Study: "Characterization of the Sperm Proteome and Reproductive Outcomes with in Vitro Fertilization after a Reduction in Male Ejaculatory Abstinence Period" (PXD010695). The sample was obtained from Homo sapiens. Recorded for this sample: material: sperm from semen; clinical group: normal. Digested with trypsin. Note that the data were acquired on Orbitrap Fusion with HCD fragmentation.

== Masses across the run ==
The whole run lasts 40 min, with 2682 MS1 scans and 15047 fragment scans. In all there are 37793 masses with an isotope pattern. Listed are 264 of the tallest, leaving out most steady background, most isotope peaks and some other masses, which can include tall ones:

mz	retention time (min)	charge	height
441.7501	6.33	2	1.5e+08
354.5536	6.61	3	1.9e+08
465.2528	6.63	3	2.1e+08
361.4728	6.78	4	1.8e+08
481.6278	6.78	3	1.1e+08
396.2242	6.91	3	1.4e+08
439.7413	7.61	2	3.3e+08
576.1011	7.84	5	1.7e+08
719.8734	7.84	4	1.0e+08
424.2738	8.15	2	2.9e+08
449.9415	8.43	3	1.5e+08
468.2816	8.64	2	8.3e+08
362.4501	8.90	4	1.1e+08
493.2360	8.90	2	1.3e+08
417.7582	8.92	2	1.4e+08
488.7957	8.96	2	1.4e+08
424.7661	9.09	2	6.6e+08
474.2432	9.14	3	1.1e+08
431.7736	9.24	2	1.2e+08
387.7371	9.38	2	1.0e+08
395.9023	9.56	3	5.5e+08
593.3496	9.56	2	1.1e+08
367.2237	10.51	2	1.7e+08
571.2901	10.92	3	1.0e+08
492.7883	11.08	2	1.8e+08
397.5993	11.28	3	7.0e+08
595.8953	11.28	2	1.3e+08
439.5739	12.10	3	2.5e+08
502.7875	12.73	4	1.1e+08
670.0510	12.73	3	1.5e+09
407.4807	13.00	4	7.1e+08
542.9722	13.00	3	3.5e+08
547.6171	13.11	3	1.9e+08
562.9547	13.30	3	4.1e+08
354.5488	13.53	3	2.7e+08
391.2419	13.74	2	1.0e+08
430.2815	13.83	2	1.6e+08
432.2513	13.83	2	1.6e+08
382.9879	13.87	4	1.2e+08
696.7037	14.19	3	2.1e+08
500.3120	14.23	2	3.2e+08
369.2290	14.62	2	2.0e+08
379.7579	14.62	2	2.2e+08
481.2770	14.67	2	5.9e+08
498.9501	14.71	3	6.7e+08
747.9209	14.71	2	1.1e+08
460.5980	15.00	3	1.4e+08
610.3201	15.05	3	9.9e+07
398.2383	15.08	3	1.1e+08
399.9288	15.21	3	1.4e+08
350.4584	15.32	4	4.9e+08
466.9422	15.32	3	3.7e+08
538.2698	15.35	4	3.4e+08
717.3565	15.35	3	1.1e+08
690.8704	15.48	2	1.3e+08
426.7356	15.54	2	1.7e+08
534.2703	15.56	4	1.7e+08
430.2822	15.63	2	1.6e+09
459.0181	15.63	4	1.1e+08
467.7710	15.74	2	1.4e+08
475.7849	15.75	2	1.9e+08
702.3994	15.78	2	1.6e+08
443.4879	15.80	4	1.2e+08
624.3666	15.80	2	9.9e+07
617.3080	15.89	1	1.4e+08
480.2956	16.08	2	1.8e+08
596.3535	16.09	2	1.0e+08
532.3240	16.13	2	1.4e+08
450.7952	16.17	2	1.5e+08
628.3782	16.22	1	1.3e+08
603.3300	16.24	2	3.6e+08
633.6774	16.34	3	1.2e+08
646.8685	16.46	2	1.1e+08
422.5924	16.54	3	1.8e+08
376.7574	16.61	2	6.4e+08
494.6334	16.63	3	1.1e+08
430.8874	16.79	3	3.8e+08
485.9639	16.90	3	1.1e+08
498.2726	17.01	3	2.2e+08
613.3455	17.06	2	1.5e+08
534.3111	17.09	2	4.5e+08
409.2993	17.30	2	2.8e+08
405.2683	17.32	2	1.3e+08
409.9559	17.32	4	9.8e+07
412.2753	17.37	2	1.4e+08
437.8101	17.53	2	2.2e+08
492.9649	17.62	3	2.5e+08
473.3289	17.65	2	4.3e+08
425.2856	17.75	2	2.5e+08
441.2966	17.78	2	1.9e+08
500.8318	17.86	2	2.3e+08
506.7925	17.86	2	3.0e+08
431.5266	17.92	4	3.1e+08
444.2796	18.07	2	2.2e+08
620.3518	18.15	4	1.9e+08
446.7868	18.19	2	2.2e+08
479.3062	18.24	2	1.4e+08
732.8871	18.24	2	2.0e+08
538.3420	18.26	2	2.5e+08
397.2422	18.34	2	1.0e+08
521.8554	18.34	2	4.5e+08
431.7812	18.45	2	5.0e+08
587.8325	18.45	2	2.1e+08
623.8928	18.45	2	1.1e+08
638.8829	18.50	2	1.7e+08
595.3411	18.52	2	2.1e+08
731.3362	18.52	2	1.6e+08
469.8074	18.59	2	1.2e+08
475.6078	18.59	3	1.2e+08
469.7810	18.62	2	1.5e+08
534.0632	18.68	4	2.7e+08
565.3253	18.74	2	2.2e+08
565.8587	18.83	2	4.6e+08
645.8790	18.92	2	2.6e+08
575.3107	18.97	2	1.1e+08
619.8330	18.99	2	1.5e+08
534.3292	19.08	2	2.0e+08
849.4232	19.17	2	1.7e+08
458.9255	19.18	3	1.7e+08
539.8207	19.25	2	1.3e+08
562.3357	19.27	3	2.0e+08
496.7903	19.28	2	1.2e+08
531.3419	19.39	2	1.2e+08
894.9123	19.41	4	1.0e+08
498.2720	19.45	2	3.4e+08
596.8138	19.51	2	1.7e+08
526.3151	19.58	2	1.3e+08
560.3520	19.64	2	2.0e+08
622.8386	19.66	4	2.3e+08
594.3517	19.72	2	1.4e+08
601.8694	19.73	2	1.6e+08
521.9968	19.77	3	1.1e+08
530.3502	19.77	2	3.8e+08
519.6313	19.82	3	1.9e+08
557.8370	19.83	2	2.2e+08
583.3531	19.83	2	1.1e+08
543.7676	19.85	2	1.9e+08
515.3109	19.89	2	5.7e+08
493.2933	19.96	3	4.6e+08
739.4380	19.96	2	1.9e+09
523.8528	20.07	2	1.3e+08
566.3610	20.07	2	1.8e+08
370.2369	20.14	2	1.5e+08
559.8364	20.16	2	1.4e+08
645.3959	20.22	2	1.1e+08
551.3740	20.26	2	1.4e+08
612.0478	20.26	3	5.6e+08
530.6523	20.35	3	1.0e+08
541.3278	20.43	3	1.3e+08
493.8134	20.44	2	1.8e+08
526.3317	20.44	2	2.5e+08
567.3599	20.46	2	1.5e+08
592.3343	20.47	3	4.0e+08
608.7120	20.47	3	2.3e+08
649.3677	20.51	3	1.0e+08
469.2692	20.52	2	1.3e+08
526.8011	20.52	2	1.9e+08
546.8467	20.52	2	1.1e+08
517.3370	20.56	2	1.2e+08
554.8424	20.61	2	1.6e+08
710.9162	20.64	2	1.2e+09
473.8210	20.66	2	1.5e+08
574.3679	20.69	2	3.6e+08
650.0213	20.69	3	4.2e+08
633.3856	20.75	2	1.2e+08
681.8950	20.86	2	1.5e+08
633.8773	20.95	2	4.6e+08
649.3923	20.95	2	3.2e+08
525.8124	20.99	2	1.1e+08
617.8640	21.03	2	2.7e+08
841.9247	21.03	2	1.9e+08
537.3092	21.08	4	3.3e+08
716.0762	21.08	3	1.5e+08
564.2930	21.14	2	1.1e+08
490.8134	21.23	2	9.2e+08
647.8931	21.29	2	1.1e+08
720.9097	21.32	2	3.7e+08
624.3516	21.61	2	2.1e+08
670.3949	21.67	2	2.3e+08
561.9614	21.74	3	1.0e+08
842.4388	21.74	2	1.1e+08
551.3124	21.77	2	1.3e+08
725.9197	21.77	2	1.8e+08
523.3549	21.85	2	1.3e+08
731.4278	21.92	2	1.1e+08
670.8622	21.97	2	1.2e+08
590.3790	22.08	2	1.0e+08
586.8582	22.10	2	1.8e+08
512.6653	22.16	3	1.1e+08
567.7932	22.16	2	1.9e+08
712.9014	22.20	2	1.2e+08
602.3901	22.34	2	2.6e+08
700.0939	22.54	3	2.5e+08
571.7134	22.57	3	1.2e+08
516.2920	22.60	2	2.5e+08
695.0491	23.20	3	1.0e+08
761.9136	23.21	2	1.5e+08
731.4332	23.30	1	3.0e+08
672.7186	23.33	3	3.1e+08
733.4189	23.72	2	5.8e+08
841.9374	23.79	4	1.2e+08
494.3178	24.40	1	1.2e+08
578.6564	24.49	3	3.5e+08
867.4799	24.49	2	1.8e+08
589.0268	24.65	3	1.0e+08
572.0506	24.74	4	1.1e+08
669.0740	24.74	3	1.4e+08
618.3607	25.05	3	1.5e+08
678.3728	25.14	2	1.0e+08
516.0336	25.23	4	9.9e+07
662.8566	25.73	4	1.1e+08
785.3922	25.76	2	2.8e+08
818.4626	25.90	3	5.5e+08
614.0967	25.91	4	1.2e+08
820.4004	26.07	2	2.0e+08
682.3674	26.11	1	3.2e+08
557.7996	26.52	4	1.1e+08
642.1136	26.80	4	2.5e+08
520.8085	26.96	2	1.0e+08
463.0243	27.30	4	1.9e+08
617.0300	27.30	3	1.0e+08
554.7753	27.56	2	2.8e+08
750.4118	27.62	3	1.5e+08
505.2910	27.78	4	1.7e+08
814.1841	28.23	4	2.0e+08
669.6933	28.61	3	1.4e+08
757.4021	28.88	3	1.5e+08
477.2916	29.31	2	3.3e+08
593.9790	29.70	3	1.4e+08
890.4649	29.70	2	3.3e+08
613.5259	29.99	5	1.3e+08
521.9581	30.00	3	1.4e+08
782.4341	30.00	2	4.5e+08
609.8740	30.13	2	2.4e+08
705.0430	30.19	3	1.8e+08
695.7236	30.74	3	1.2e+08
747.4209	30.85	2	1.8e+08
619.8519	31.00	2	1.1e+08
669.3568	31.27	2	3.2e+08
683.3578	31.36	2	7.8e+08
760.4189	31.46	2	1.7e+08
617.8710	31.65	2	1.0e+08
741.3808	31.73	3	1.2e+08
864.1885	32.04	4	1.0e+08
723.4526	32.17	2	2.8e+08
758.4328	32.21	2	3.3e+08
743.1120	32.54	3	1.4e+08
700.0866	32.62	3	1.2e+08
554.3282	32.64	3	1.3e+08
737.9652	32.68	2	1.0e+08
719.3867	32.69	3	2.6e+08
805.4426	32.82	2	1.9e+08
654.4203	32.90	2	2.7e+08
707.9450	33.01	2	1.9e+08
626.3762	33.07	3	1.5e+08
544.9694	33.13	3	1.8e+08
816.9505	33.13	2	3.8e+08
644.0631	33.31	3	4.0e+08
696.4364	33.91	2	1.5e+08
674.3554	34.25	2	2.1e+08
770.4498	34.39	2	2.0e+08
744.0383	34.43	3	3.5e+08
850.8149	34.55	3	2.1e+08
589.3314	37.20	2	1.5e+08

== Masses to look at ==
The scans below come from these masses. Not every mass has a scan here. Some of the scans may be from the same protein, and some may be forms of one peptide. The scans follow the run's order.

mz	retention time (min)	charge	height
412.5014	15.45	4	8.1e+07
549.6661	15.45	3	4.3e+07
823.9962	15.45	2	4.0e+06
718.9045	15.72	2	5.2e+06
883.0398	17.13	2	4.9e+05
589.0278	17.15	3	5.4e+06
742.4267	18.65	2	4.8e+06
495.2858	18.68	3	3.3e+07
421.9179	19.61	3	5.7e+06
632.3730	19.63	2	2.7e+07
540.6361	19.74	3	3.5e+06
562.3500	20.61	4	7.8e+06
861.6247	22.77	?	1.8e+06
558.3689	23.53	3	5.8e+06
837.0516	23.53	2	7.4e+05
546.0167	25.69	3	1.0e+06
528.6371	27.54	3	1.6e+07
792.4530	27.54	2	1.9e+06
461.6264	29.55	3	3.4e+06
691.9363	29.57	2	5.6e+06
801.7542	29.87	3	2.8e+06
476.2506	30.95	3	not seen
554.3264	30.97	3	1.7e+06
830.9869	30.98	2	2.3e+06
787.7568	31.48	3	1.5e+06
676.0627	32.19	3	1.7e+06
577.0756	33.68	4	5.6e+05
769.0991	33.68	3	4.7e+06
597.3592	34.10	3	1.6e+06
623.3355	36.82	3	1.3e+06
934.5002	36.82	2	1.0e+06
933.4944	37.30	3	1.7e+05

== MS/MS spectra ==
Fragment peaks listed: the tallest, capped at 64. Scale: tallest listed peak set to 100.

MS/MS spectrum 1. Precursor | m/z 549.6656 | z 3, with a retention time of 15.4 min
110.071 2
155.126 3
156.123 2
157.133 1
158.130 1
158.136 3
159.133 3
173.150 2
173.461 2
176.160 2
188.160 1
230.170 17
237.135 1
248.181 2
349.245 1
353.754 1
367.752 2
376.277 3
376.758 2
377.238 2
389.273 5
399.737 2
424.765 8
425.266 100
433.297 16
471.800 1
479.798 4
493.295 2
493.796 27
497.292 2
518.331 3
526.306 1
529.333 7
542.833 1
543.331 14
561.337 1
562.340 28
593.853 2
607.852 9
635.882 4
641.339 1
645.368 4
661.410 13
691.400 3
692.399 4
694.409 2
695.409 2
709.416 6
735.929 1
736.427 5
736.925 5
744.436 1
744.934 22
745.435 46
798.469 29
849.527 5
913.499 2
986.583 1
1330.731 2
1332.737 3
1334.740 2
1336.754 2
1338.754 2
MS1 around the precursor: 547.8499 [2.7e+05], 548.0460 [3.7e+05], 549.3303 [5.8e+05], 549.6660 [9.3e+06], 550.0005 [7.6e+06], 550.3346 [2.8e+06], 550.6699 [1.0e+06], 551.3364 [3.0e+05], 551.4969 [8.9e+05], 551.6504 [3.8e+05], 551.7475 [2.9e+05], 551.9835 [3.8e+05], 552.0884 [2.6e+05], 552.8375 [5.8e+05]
Marked peaks: 110.071: H immonium; 230.170: intact tag; 237.135: int HV; 349.245: a1; 367.752: b2^2+; 376.277: y1; 377.238: b1; 399.737: y5^2+; 425.266: b3^2+; 433.297: y2; 493.796: b4^2+; 543.331: b5^2+; 562.340: y3; 607.852: b6^2+; 635.882: y7^2+; 661.410: y4; 709.416: int K(+229.16)DHV; 798.469: y5; 849.527: b3; 913.499: y6; 986.583: b4
Possible sequences:
* (+229.16)-FK(+229.16)DHVEGK(+229.16) | 0.99
Protein: Puromycin-sensitive aminopeptidase (NPEPPS, P55786)

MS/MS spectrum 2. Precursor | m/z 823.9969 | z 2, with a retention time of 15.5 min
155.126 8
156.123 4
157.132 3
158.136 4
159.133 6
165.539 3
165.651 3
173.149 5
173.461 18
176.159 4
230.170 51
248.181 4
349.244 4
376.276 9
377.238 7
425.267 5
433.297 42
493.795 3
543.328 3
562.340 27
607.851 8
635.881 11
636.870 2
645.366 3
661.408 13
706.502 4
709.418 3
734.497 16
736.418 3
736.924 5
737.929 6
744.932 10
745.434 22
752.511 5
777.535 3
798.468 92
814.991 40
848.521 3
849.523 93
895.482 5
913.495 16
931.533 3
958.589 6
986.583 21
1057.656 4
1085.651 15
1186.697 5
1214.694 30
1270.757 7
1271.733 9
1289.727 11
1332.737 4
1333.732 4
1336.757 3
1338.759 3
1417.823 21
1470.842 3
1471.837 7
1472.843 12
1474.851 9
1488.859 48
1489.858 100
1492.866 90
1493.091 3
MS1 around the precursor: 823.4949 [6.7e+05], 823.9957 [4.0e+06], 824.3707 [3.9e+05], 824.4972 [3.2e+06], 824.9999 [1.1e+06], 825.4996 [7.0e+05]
The same neutral mass as scan 1, at another charge and at about the same time. Recurring here: scan 1's b6^2+, y1, y2, y3, y4, y5, y6 and y7^2+.
Marked peaks: 230.170: intact tag; 349.244: a1; 376.276: y1; 377.238: b1; 433.297: y2; 493.795: b4^2+; 543.328: b5^2+; 562.340: y3; 607.851: b6^2+; 635.881: y7^2+; 661.408: y4; 706.502: a2; 709.418: int K(+229.16)DHV; 734.497: b2; 798.468: y5; 814.991: p-H2O^2+; 849.523: b3; 895.482: y6-H2O; 913.495: y6; 958.589: a4; 986.583: b4; 1057.656: a5; 1085.651: b5; 1186.697: a6; 1214.694: b6; 1270.757: y7
Possible sequences:
* (+229.16)-FK(+229.16)DHVEGK(+229.16) | 0.99
Protein: Puromycin-sensitive aminopeptidase (NPEPPS, P55786)

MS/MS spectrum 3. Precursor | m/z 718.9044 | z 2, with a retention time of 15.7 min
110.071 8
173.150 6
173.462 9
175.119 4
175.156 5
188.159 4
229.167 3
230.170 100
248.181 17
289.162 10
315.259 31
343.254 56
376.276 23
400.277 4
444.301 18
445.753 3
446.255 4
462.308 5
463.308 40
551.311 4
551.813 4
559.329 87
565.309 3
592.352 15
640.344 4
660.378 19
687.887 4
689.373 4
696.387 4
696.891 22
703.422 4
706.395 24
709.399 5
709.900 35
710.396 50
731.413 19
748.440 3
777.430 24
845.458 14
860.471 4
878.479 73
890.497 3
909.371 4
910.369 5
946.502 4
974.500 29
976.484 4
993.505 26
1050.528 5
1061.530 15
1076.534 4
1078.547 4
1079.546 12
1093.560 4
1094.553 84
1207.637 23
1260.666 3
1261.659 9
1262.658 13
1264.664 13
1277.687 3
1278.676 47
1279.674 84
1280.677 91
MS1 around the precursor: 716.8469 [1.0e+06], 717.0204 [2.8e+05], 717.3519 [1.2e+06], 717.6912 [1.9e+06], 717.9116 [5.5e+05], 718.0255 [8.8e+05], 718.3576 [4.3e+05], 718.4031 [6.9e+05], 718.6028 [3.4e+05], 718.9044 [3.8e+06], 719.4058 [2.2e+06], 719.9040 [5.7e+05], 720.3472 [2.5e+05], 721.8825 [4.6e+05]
Marked peaks: 230.170: intact tag; 315.259: a1; 343.254: b1; 376.276: y1; 444.301: b2; 463.308: y2; 559.329: b3; 592.352: y3; 660.378: b4; 689.373: y4-NH3; 703.422: a5; 706.395: y4; 709.900: p-H2O^2+; 710.396: p-NH3^2+; 731.413: b5; 777.430: y5; 845.458: b6; 860.471: y6-H2O; 878.479: y6; 946.502: a7; 974.500: b7; 976.484: y7-NH3; 993.505: y7; 1061.530: b8; 1076.534: y8-H2O; 1094.553: y8
Possible sequences:
* (+229.16)-ITDTANESK(+229.16) | 0.99
Protein: Dynein axonemal heavy chain 8 (DNAH8, Q96JB1)

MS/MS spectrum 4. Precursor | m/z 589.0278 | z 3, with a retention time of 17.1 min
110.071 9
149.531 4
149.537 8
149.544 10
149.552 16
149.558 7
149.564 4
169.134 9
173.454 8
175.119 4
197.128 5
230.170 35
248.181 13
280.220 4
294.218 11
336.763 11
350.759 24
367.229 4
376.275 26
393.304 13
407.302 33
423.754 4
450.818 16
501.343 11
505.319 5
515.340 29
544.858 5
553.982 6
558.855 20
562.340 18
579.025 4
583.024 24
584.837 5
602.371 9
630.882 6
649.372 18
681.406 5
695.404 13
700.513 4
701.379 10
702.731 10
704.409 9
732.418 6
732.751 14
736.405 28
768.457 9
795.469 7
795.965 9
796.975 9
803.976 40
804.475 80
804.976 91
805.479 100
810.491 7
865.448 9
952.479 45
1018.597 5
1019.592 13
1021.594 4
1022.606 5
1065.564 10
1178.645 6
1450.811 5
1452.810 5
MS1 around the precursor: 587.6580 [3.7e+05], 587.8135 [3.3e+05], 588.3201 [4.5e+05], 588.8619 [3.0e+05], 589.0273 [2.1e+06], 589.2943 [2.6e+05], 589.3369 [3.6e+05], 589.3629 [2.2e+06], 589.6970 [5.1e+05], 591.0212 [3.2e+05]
Marked peaks: 230.170: intact tag; 294.218: b1^2+; 350.759: b2^2+; 376.275: y1; 407.302: b3^2+; 450.818: b4^2+; 505.319: y2; 515.340: b5^2+; 558.855: b6^2+; 562.340: y3; 583.024: p-H2O^3+; 602.371: b7^2+; 630.882: b8^2+; 649.372: y4; 695.404: b9^2+; 700.513: b2; 736.405: y5; 865.448: y6; 952.479: y7; 1065.564: y8; 1178.645: y9
Possible sequences:
* (+229.16)-K(+229.16)LISESSGEK(+229.16) | 0.99
Protein: Dynein axonemal heavy chain 8 (DNAH8, Q96JB1)

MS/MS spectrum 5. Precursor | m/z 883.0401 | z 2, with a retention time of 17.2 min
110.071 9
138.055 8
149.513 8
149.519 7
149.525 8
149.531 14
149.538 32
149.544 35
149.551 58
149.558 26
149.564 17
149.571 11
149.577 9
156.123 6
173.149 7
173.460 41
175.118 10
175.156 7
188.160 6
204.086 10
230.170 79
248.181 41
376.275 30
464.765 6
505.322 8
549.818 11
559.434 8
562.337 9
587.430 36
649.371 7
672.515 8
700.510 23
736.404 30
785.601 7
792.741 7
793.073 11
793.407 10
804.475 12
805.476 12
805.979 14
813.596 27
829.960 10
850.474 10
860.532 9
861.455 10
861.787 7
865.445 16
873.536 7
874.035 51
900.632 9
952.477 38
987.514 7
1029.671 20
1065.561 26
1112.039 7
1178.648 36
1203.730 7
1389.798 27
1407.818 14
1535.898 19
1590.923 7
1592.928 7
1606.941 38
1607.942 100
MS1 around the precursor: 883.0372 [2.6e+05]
The same neutral mass as scan 4, in a different charge state and at about the same time. The peaks in common include that scan's y2, y3, y4, y5, y6, y7, y8 and y9.
Marked peaks: 230.170: intact tag; 376.275: y1; 505.322: y2; 559.434: a1; 562.337: y3; 587.430: b1; 649.371: y4; 672.515: a2; 700.510: b2; 736.404: y5; 785.601: a3; 813.596: b3; 865.445: y6; 874.035: p-H2O^2+; 900.632: b4; 952.477: y7; 1029.671: b5; 1065.561: y8; 1178.648: y9; 1203.730: b7; 1389.798: b9
Possible sequences:
* (+229.16)-K(+229.16)LISESSGEK(+229.16) | 0.99
Protein: Dynein axonemal heavy chain 8 (DNAH8, Q96JB1)

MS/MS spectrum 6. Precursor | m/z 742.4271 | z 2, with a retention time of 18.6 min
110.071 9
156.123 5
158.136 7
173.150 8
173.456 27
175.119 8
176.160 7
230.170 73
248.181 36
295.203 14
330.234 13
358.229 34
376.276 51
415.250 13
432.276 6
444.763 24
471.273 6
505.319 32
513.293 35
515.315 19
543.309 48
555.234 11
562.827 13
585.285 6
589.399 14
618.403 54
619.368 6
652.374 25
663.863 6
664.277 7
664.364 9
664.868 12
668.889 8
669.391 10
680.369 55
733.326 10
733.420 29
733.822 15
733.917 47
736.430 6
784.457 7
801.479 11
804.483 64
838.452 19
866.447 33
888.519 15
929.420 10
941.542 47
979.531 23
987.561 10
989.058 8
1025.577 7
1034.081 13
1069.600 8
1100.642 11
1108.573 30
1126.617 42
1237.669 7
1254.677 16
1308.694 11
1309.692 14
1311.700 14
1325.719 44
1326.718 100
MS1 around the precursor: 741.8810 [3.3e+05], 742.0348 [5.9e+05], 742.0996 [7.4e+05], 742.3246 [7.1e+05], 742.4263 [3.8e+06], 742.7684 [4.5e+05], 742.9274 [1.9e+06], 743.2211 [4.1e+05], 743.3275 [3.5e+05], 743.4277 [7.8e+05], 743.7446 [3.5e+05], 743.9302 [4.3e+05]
Marked peaks: 110.071: H immonium; 230.170: intact tag; 330.234: a1; 358.229: b1; 376.276: y1; 415.250: b2; 471.273: y5^2+; 505.319: y2; 515.315: a3; 543.309: b3; 618.403: y3; 652.374: a4; 680.369: b4; 733.420: p-H2O^2+; 733.917: p-NH3^2+; 804.483: y4; 838.452: a5; 866.447: b5; 941.542: y5; 979.531: b6; 1069.600: y6; 1108.573: b7; 1126.617: y7
Possible sequences:
* (+229.16)-QGQHWLEK(+229.16) | 0.99
Protein: Signal peptidase complex catalytic subunit SEC11A (SEC11A, P67812)

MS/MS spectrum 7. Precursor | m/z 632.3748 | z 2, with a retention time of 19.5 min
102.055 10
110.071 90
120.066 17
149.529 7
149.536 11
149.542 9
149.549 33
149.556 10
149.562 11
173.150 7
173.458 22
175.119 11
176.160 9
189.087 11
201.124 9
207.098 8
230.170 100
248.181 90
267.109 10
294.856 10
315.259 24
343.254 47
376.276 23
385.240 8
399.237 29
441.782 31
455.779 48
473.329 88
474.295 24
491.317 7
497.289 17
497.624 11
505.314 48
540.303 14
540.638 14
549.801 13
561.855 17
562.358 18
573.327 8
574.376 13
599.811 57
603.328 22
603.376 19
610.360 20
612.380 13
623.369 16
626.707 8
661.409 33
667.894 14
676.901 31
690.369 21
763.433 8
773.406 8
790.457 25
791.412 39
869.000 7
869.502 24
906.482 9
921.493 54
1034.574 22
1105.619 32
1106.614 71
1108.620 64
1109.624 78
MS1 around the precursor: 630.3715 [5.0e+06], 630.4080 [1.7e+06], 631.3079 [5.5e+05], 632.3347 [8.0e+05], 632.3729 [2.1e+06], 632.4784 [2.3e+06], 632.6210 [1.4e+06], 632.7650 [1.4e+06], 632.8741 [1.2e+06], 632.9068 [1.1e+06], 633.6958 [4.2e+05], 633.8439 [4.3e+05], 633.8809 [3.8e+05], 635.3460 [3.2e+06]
Marked peaks: 102.055: E immonium; 230.170: intact tag; 315.259: a1; 343.254: b1; 376.276: y1; 473.329: y2; 474.295: b2; 574.376: y3; 623.369: p-H2O^2+; 661.409: y4; 690.369: b4; 773.406: b5-H2O; 790.457: y5; 791.412: b5; 921.493: y6
Possible sequences:
* (+229.16)-LMESTPK(+229.16) | 0.99
Protein: Dynein axonemal heavy chain 8 (DNAH8, Q96JB1)

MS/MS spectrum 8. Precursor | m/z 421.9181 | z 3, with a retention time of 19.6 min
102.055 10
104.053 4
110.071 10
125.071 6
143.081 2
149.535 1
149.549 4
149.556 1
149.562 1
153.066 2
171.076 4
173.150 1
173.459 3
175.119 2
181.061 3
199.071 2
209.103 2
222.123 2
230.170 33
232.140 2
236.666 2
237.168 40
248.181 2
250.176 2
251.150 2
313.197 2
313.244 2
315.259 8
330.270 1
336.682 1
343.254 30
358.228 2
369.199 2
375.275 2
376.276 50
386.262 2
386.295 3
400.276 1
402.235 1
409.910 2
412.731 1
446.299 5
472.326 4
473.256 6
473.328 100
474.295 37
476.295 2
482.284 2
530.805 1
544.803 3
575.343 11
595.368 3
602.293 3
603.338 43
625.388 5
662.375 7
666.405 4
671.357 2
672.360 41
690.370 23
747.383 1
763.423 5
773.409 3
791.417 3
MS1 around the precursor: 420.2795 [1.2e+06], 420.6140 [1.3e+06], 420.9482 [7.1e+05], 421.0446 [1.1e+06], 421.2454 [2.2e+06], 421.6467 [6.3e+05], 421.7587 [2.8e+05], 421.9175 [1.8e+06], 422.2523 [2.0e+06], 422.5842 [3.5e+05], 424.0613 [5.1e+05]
The same neutral mass as scan 7, in a different charge state and at about the same time. Shared peaks include scan 7's b1, b2, b4, b5, y1 and y2.
Marked peaks: 102.055: E immonium; 104.053: M immonium; 230.170: intact tag; 237.168: y2^2+; 315.259: a1; 343.254: b1; 376.276: y1; 446.299: a2; 473.328: y2; 474.295: b2; 575.343: a3; 603.338: b3; 662.375: a4; 672.360: b4-H2O; 690.370: b4; 763.423: a5; 773.409: b5-H2O; 791.417: b5
Possible sequences:
* (+229.16)-LMESTPK(+229.16) | 0.98
Protein: Dynein axonemal heavy chain 8 (DNAH8, Q96JB1)

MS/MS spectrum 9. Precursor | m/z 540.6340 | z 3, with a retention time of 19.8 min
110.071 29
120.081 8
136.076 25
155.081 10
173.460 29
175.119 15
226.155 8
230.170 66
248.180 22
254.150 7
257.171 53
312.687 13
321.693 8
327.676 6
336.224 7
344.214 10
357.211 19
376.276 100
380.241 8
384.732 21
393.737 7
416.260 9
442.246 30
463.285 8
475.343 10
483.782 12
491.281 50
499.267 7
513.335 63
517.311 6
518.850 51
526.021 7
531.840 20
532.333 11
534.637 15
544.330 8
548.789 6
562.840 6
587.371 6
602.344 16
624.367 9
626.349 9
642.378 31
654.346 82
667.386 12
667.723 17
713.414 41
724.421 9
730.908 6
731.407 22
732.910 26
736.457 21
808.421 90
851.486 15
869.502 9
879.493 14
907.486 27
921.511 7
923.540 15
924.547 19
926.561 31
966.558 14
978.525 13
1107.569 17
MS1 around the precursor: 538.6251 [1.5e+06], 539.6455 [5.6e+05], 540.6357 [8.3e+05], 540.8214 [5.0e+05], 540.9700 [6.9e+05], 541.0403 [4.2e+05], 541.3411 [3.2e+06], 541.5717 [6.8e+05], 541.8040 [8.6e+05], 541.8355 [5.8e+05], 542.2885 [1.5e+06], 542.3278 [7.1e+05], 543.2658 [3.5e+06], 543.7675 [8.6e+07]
Marked peaks: 110.071: H immonium; 120.081: F immonium; 136.076: Y immonium; 155.081: int PG; 230.170: intact tag; 254.150: int PGV; 257.171: y2^2+; 312.687: y3-H2O^2+; 321.693: y3^2+; 344.214: b1; 357.211: y4^2+; 376.276: y1; 463.285: a2; 483.782: y7^2+; 491.281: b2; 513.335: y2; 534.637: p-H2O^3+; 624.367: y3-H2O; 626.349: a3; 642.378: y3; 654.346: b3; 713.414: y4; 808.421: b5; 851.486: y6-H2O; 869.502: y6; 879.493: a6; 907.486: b6; 966.558: y7; 978.525: b7; 1107.569: b8
Possible sequences:
* (+229.16)-NFYPGVAEHK(+229.16) | 0.90
Protein: Dynein axonemal heavy chain 8 (DNAH8, Q96JB1)

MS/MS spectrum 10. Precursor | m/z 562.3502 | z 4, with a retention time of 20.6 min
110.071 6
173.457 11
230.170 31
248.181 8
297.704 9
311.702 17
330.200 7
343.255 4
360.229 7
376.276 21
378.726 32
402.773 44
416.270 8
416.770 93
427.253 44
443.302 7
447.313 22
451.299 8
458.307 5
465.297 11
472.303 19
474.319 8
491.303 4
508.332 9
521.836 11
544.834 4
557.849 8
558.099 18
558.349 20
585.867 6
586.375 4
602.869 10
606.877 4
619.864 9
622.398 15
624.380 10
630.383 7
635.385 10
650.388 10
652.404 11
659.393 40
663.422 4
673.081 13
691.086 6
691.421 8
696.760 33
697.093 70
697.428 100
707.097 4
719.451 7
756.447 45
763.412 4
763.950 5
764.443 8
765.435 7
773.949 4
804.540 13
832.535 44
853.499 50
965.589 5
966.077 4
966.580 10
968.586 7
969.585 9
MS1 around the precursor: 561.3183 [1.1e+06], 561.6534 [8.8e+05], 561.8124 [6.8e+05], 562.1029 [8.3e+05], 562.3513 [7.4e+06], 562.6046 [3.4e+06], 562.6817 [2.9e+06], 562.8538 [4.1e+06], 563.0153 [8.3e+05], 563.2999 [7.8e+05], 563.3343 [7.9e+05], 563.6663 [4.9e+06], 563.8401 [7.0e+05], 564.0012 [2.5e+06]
Marked peaks: 230.170: intact tag; 343.255: b1; 376.276: y1; 416.270: y3-NH3^2+; 472.303: b4^2+; 474.319: y4^2+; 491.303: y2; 521.836: b5^2+; 557.849: p-H2O^4+; 558.099: p-NH3^4+; 558.349: p-NH3^4+ M+1; 585.867: b6^2+; 602.869: y6^2+; 624.380: b10^3+; 635.385: y10^3+; 650.388: b7^2+; 652.404: y7^2+; 765.435: y9-NH3^2+; 773.949: y9^2+
Possible sequences:
* (+229.16)-IK(+229.16)NEVQEVK(+229.16)DK(+229.16) | 0.90
Protein: Dynein axonemal heavy chain 8 (DNAH8, Q96JB1)

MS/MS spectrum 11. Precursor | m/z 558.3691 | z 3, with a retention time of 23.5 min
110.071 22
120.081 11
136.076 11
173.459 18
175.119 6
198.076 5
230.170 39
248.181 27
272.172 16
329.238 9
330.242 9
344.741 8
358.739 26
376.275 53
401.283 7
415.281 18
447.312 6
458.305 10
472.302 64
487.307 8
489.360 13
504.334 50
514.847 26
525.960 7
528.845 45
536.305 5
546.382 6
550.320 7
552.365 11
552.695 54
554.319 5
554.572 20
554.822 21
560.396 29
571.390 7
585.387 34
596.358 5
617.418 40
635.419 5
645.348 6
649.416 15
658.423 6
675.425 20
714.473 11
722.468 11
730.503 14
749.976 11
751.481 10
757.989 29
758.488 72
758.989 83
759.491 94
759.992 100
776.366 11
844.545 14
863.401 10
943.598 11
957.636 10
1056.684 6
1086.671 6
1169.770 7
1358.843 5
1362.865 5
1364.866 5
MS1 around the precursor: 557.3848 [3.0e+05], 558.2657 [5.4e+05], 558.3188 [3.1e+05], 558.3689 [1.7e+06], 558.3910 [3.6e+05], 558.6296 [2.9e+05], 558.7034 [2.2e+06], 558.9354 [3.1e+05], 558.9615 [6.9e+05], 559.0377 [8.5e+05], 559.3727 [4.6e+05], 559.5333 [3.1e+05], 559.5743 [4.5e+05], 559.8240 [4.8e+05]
Marked peaks: 230.170: intact tag; 358.739: b2^2+; 376.275: y1; 415.281: b3^2+; 472.302: b4^2+; 487.307: y2-NH3; 504.334: y2; 528.845: b5^2+; 552.365: p-H2O^3+; 552.695: p-NH3^3+; 585.387: b6^2+; 617.418: y3; 649.416: b7^2+; 730.503: y4; 844.545: y5; 943.598: b4; 957.636: y6; 1056.684: b5; 1086.671: y7; 1169.770: b6
Possible sequences:
* (+229.16)-K(+229.16)ELNLLQK(+229.16) | 0.99
Protein: Dynein axonemal heavy chain 8 (DNAH8, Q96JB1)

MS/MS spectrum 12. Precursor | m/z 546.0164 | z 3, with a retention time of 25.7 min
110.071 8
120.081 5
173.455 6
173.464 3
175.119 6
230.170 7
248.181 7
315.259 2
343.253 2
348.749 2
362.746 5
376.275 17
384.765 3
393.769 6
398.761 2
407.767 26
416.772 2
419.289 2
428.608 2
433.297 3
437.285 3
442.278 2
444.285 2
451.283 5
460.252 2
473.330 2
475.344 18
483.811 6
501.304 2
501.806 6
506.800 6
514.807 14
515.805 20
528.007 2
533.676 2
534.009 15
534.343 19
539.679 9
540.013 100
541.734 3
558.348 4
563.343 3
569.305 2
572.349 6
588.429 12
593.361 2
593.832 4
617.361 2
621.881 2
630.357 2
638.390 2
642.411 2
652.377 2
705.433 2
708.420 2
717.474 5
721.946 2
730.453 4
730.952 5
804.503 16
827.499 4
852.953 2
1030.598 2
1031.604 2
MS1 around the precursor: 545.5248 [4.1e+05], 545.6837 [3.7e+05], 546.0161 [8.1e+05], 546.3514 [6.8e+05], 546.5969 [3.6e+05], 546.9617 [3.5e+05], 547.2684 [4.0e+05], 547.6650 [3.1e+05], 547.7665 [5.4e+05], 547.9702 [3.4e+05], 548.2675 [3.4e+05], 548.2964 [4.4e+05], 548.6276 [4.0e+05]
Marked peaks: -
Possible sequences: unidentified

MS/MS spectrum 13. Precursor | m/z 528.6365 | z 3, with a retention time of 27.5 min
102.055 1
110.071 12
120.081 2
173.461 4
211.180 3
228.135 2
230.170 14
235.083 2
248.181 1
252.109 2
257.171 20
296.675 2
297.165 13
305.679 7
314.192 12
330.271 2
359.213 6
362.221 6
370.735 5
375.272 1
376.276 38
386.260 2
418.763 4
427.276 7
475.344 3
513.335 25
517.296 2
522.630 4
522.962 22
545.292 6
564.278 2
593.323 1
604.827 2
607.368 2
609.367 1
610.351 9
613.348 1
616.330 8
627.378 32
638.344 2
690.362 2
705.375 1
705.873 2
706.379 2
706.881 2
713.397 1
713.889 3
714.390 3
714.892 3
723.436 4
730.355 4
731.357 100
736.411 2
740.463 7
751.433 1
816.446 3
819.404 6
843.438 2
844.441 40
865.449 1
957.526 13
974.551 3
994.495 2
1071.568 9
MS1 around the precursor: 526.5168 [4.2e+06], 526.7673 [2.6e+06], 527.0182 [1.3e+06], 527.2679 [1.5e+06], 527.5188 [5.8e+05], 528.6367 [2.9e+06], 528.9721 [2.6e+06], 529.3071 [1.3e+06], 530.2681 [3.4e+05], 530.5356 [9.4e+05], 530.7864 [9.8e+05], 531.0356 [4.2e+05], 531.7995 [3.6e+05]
Marked peaks: 102.055: E immonium; 110.071: H immonium; 228.135: int LN; 230.170: intact tag; 252.109: int NH; 257.171: y2^2+; 305.679: y3-NH3^2+; 314.192: y3^2+; 359.213: b1; 362.221: y4-NH3^2+; 370.735: y4^2+; 376.276: y1; 418.763: y5-NH3^2+; 427.276: y5^2+; 513.335: y2; 517.296: a2; 522.630: p-H2O^3+; 522.962: p-NH3^3+; 545.292: b2; 609.367: y3-H2O; 610.351: y3-NH3; 613.348: y8^2+; 616.330: b3; 627.378: y3; 723.436: y4-NH3; 731.357: b4; 740.463: y4; 816.446: a5; 844.441: b5; 957.526: b6; 1071.568: b7
Possible sequences:
* (+229.16)-EWADILNHK(+229.16) | 0.99
Protein: Dynein axonemal heavy chain 8 (DNAH8, Q96JB1)

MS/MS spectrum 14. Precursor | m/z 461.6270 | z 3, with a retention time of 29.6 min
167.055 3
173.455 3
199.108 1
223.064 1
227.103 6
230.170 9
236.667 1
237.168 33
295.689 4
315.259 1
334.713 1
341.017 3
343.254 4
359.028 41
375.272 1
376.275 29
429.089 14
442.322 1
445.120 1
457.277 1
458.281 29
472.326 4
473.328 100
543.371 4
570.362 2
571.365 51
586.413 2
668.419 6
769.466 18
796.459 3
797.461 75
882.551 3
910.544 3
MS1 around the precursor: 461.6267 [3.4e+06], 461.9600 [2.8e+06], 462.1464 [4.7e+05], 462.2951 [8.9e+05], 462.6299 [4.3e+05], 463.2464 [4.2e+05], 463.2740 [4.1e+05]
Marked peaks: 199.108: int PE-CO; 227.103: int PE; 230.170: intact tag; 237.168: y2^2+; 315.259: a1; 343.254: b1; 376.275: y1; 458.281: b2; 473.328: y2; 543.371: a3; 571.365: b3; 586.413: y3; 668.419: b4; 769.466: a5; 797.461: b5; 882.551: a6; 910.544: b6
Possible sequences:
* (+229.16)-LDLPEIPK(+229.16) | 0.99
Protein: Dynein axonemal heavy chain 8 (DNAH8, Q96JB1)

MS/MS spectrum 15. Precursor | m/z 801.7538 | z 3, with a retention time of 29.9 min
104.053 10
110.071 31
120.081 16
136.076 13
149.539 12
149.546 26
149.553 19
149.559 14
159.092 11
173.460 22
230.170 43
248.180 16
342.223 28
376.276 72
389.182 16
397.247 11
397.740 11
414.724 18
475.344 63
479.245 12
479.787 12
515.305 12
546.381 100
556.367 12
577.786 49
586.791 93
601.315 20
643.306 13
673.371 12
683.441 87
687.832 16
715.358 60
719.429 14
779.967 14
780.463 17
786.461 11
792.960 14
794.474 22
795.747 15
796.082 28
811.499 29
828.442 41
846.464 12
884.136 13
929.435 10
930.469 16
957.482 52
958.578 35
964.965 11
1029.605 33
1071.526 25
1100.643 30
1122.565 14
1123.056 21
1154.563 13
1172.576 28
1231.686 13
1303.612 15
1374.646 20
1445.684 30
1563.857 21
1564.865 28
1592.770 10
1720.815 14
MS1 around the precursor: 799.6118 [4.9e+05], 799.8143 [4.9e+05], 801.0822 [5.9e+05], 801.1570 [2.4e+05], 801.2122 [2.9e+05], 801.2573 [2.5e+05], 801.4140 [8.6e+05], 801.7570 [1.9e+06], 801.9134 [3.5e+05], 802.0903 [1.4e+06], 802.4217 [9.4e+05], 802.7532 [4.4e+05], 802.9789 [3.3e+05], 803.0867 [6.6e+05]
Marked peaks: 104.053: M immonium; 110.071: H immonium; 120.081: F immonium; 230.170: intact tag; 342.223: y4^2+; 376.276: y1; 397.740: y5-NH3^2+; 475.344: y2; 479.787: y6^2+; 515.305: y7^2+; 546.381: y3; 601.315: b5; 683.441: y4; 715.358: b6; 794.474: y5-NH3; 795.747: p-H2O^3+; 796.082: p-NH3^3+; 811.499: y5; 828.442: b7; 929.435: b16^2+; 957.482: b8; 964.965: b17^2+; 1029.605: y7; 1071.526: b9; 1100.643: y8; 1154.563: b10-H2O; 1172.576: b10; 1231.686: y9; 1303.612: b11; 1374.646: b12; 1445.684: b13; 1592.770: b14; 1720.815: b15
Possible sequences:
* (+229.16)-GGAGENLENTMAAFQHAVK(+229.16) | 0.99
Protein: Lysophospholipase D GDPD1 (GDPD1, Q8N9F7)

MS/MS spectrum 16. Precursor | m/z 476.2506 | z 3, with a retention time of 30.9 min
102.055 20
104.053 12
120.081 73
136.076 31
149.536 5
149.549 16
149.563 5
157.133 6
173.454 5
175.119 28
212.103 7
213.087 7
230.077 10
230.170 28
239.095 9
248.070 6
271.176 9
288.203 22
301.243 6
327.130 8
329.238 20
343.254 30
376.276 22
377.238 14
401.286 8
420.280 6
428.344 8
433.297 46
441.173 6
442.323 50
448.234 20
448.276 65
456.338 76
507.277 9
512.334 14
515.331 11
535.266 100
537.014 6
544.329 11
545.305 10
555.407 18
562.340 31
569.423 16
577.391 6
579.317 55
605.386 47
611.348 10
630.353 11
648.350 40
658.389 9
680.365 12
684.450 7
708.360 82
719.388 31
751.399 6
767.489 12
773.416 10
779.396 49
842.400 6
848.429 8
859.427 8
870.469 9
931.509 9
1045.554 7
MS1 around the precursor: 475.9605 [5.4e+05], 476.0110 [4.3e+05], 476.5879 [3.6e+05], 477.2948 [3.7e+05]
Marked peaks: 102.055: E immonium; 104.053: M immonium; 120.081: F immonium; 175.119: y1; 230.170: intact tag; 248.070: int SC(+57.02); 271.176: y2-NH3; 288.203: y2; 377.238: b1; 420.280: a2; 448.234: y3; 448.276: b2; 535.266: y4; 579.317: b3; 648.350: y5; 680.365: a4; 708.360: b4; 719.388: y6; 751.399: a5; 779.396: b5; 848.429: y7
Possible sequences:
* (+229.16)-FAMEALSC(+57.02)IR | 0.99
Protein: Dynein axonemal heavy chain 8 (DNAH8, Q96JB1)

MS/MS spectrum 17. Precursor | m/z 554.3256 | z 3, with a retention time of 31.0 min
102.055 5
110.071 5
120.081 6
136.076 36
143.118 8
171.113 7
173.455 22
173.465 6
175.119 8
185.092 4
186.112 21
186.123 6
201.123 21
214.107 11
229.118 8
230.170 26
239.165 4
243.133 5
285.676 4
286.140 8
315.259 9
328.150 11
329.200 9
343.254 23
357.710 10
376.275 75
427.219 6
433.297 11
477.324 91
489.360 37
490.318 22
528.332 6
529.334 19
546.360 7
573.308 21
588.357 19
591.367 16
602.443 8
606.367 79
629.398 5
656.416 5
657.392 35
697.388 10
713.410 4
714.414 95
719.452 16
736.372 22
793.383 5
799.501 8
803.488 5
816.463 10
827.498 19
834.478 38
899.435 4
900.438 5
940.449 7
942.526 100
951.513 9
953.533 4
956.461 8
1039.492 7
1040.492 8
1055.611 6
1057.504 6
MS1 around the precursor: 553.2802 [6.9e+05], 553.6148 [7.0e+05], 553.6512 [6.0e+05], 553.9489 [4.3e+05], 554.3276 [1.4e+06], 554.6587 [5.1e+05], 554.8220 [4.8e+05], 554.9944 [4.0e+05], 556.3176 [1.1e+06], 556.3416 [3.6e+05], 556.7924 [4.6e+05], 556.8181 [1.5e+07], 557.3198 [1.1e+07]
Marked peaks: 102.055: E immonium; 143.118: int GI-CO; 171.113: int GI; 201.123: int ID-CO; 229.118: int ID; 230.170: intact tag; 239.165: y2^2+; 243.133: int IE; 286.140: int GID; 315.259: a1; 343.254: b1; 376.275: y1; 477.324: y2; 529.334: b2; 588.357: y3-H2O; 606.367: y3; 629.398: a3; 657.392: b3; 697.388: b4-NH3; 714.414: b4; 719.452: y4; 799.501: a5; 816.463: y5-H2O; 827.498: b5; 834.478: y5; 942.526: b6; 1055.611: b7
Possible sequences:
* (+229.16)-IWQGIDIETK(+229.16) | 0.99
Protein: Calcineurin B homologous protein 3 (TESC, Q96BS2)

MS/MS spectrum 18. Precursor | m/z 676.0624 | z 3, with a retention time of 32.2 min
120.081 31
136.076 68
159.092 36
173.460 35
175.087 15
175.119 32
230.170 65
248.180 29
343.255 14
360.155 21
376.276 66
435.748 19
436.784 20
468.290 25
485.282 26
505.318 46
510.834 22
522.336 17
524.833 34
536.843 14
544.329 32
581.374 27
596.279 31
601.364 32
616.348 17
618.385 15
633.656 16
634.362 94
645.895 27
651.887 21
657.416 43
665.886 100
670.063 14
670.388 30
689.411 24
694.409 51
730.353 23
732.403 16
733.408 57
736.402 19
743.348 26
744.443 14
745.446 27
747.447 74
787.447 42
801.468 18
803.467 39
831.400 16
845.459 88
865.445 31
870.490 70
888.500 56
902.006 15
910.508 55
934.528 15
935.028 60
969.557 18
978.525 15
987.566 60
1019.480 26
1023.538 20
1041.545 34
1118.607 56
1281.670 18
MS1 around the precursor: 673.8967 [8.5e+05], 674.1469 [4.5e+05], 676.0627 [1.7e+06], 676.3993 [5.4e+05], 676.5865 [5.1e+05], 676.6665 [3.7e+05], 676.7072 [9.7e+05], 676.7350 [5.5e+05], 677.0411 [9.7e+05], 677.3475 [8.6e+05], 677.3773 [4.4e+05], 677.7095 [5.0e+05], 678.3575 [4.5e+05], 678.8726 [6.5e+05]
Marked peaks: 120.081: F immonium; 175.119: y1; 230.170: intact tag; 468.290: b4^2+; 524.833: b5^2+; 581.374: b6^2+; 645.895: b7^2+; 670.063: p-H2O^3+; 670.388: p-NH3^3+; 689.411: b8^2+; 736.402: y6; 803.467: b10^2+; 865.445: y7; 978.525: y8
Possible sequences:
* (+229.16)-FK(+229.16)SNLLESVEVFR | 0.99
Protein: Dynein axonemal heavy chain 8 (DNAH8, Q96JB1)

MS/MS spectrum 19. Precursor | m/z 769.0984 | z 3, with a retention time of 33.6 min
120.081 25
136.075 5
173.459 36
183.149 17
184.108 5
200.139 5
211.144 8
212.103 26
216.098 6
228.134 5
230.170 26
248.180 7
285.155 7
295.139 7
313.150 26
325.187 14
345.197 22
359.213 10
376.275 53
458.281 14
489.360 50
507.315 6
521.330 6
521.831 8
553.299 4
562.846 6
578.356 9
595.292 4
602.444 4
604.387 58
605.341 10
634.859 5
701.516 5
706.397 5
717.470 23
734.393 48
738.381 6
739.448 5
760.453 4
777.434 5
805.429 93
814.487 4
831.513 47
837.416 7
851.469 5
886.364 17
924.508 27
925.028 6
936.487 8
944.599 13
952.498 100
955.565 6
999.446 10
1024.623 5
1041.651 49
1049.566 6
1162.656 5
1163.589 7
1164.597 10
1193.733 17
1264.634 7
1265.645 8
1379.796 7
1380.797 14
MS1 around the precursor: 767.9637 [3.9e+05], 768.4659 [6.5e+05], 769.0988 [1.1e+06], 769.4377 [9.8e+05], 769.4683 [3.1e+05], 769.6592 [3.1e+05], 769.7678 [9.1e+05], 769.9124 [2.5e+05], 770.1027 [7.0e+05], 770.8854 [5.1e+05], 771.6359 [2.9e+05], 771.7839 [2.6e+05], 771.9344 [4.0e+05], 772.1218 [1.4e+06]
Marked peaks: 120.081: F immonium; 183.149: int PI-CO; 184.108: int PN-CO; 200.139: int IN-CO; 211.144: int PI; 212.103: int PN; 216.098: int NT; 228.134: int IN; 230.170: intact tag; 295.139: int PNT-H2O; 313.150: int PNT; 325.187: int PIN; 359.213: b1; 376.275: y1; 458.281: b2; 489.360: y2; 521.330: y7^2+; 553.299: int PINID; 562.846: y8-H2O^2+; 604.387: y3; 706.397: a4; 717.470: y4; 734.393: b4; 777.434: a5; 805.429: b5; 814.487: y5-NH3; 831.513: y5; 924.508: y14^2+; 944.599: y6; 952.498: b6; 1024.623: y7-NH3; 1041.651: y7; 1163.589: b8; 1164.597: b8 M+1; 1264.634: b9; 1265.645: b9 M+1
Possible sequences:
* (+229.16)-EVFEAFPNTPINIDIK(+229.16) | 0.99
Protein: Lysophospholipase D GDPD1 (GDPD1, Q8N9F7)
Further peaks fit a co-eluting peptide: (+229.16)-MYC(+57.02)SDLLNPNLK(+229.16)DTVIC(+57.02)AMK(+229.16) [z=4] - 507.315: y2; 578.356: y3; 738.381: y4; 851.469: y5; 886.364: b5; 999.446: b6

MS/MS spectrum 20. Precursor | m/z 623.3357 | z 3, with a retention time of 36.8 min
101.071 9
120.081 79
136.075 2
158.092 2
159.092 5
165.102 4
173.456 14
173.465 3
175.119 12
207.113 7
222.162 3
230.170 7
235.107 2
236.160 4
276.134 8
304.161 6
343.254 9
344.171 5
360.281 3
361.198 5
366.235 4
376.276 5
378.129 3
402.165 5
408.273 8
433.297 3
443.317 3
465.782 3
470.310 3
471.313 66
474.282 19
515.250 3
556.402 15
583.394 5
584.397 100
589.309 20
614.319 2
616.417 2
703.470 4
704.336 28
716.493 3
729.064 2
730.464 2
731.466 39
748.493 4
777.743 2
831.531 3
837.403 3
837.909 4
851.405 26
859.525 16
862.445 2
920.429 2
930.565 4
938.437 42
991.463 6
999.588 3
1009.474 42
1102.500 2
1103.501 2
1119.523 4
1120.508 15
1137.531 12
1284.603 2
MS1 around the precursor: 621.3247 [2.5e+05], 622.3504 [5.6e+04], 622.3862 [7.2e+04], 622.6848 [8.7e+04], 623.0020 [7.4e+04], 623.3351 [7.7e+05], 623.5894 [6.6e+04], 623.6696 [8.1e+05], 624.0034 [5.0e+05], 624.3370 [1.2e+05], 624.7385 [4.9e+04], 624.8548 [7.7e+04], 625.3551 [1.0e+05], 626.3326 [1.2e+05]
Marked peaks: 101.071: Q immonium; 120.081: F immonium; 158.092: y1-NH3; 159.092: W immonium; 175.119: y1; 207.113: int SF-CO; 230.170: intact tag; 235.107: int SF; 276.134: int FQ; 343.254: b1; 344.171: y2-NH3; 361.198: y2; 378.129: int FDD; 443.317: a2; 471.313: b2; 474.282: y3; 556.402: a3; 584.397: b3; 589.309: y4; 703.470: a4; 704.336: y5; 731.466: b4; 831.531: a5; 851.405: y6; 859.525: b5; 920.429: y7-H2O; 930.565: b6; 938.437: y7; 991.463: y8-H2O; 999.588: b7-H2O; 1009.474: y8; 1119.523: y9-H2O; 1120.508: y9-NH3; 1137.531: y9; 1284.603: y10
Possible sequences:
* (+229.16)-LQIFQASFDDLWR | 0.99
Protein: Dynein axonemal heavy chain 8 (DNAH8, Q96JB1)

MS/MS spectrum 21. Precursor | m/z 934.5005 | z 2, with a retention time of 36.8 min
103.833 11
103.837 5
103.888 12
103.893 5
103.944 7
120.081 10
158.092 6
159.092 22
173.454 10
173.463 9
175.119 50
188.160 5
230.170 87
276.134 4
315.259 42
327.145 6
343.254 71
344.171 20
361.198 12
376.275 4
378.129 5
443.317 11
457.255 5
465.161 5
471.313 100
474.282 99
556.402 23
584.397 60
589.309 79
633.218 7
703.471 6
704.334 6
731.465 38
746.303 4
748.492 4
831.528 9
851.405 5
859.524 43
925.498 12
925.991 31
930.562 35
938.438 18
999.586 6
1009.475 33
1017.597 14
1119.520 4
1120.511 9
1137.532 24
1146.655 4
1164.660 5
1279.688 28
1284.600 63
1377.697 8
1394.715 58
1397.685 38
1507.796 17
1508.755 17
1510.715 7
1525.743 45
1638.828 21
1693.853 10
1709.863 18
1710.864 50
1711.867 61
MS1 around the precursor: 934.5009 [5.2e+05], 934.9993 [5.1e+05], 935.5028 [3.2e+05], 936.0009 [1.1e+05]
Same neutral mass as scan 20, in a different charge state and at about the same time. Recurring here: scan 20's y3, y4, y5, y6, y7, y8, y9 and y10.
Marked peaks: 120.081: F immonium; 158.092: y1-NH3; 159.092: W immonium; 175.119: y1; 230.170: intact tag; 276.134: int FQ; 315.259: a1; 343.254: b1; 344.171: y2-NH3; 361.198: y2; 378.129: int FDD; 443.317: a2; 457.255: y3-NH3; 465.161: int SFDD; 471.313: b2; 474.282: y3; 556.402: a3; 584.397: b3; 589.309: y4; 703.471: a4; 704.334: y5; 731.465: b4; 831.528: a5; 851.405: y6; 859.524: b5; 925.498: p-H2O^2+; 925.991: p-NH3^2+; 930.562: b6; 938.438: y7; 999.586: b7-H2O; 1009.475: y8; 1017.597: b7; 1119.520: y9-H2O; 1120.511: y9-NH3; 1137.532: y9; 1146.655: b8-H2O; 1164.660: b8; 1279.688: b9; 1284.600: y10; 1377.697: b10-NH3; 1394.715: b10; 1397.685: y11; 1507.796: b11; 1525.743: y12
Possible sequences:
* (+229.16)-LQIFQASFDDLWR | 0.99
Protein: Dynein axonemal heavy chain 8 (DNAH8, Q96JB1)

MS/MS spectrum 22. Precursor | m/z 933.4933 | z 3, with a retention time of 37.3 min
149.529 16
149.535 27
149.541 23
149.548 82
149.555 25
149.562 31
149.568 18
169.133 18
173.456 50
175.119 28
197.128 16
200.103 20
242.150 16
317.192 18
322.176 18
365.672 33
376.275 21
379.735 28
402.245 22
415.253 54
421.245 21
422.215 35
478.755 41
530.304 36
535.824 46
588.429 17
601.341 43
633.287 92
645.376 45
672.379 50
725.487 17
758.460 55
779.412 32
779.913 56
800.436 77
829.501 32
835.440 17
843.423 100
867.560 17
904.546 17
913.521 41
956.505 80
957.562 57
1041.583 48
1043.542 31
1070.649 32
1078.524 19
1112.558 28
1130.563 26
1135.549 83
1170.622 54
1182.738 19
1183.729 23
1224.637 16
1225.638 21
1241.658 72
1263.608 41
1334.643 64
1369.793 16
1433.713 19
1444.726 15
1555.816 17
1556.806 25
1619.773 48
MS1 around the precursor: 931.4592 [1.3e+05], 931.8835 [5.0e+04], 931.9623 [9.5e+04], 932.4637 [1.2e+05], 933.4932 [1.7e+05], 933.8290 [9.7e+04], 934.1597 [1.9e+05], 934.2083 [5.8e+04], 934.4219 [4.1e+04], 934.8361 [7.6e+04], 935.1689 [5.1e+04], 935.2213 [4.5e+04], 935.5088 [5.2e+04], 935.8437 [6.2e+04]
Marked peaks: 175.119: y1; 402.245: y3; 530.304: y4; 601.341: y5; 633.287: b3; 672.379: y6; 800.436: y7; 843.423: b5; 913.521: y8; 956.505: b6; 1041.583: y9; 1043.542: b7; 1112.558: b8-H2O; 1130.563: b8; 1170.622: y10; 1224.637: y11-NH3; 1225.638: b9-H2O; 1241.658: y11; 1444.726: b11; 1555.816: y14
Possible sequences:
* (+229.16)-DC(+57.02)QPLLSSLSNLAEQLQAAQNLR | 0.99
Protein: AFG2-interacting ribosome maturation factor (AIRIM, Q9NX04)

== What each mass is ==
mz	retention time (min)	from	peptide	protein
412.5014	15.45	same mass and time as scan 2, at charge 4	(+229.16)-FK(+229.16)DHVEGK(+229.16)	NPEPPS
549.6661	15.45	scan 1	(+229.16)-FK(+229.16)DHVEGK(+229.16)	NPEPPS
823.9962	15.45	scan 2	(+229.16)-FK(+229.16)DHVEGK(+229.16)	NPEPPS
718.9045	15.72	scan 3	(+229.16)-ITDTANESK(+229.16)	DNAH8
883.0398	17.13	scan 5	(+229.16)-K(+229.16)LISESSGEK(+229.16)	DNAH8
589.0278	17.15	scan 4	(+229.16)-K(+229.16)LISESSGEK(+229.16)	DNAH8
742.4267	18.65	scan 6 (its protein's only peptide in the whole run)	(+229.16)-QGQHWLEK(+229.16)	SEC11A (rests on one peptide)
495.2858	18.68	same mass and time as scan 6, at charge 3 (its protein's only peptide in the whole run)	(+229.16)-QGQHWLEK(+229.16)	SEC11A (rests on one peptide)
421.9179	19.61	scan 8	(+229.16)-LMESTPK(+229.16)	DNAH8
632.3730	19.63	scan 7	(+229.16)-LMESTPK(+229.16)	DNAH8
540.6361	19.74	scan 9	(+229.16)-NFYPGVAEHK(+229.16)	DNAH8
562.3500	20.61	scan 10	(+229.16)-IK(+229.16)NEVQEVK(+229.16)DK(+229.16)	DNAH8
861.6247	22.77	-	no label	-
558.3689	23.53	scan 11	(+229.16)-K(+229.16)ELNLLQK(+229.16)	DNAH8
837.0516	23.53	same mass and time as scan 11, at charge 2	(+229.16)-K(+229.16)ELNLLQK(+229.16)	DNAH8
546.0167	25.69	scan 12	no label	-
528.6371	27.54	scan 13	(+229.16)-EWADILNHK(+229.16)	DNAH8
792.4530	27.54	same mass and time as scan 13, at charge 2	(+229.16)-EWADILNHK(+229.16)	DNAH8
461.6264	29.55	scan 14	(+229.16)-LDLPEIPK(+229.16)	DNAH8
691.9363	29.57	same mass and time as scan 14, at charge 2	(+229.16)-LDLPEIPK(+229.16)	DNAH8
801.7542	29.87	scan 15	(+229.16)-GGAGENLENTMAAFQHAVK(+229.16)	GDPD1
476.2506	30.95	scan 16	(+229.16)-FAMEALSC(+57.02)IR	DNAH8
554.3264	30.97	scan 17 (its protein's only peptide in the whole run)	(+229.16)-IWQGIDIETK(+229.16)	TESC (rests on one peptide)
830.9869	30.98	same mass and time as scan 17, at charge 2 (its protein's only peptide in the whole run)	(+229.16)-IWQGIDIETK(+229.16)	TESC (rests on one peptide)
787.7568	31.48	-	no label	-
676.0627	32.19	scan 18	(+229.16)-FK(+229.16)SNLLESVEVFR	DNAH8
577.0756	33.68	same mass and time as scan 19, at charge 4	(+229.16)-EVFEAFPNTPINIDIK(+229.16)	GDPD1
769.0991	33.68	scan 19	(+229.16)-EVFEAFPNTPINIDIK(+229.16)	GDPD1
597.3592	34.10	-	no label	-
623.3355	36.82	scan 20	(+229.16)-LQIFQASFDDLWR	DNAH8
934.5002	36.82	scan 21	(+229.16)-LQIFQASFDDLWR	DNAH8
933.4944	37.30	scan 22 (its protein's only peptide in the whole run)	(+229.16)-DC(+57.02)QPLLSSLSNLAEQLQAAQNLR	AIRIM (rests on one peptide)

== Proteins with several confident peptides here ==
- Scans 3, 4, 5, 7, 8, 9, 10, 11, 13, 14, 16, 18, 20 and 21: 11 peptides of Dynein axonemal heavy chain 8 (DNAH8, Q96JB1). These scans cover residues 223-231, 340-349, 755-763, 971-980, 1121-1130, 1193-1205, 1234-1246, 1273-1280, 2381-2388, 3119-3129 and 4417-4423 of its 4490 residues.
- Scans 15 and 19: 2 peptides of Lysophospholipase D GDPD1 (GDPD1, Q8N9F7). These scans cover residues 47-65 and 138-153 of its 314 residues.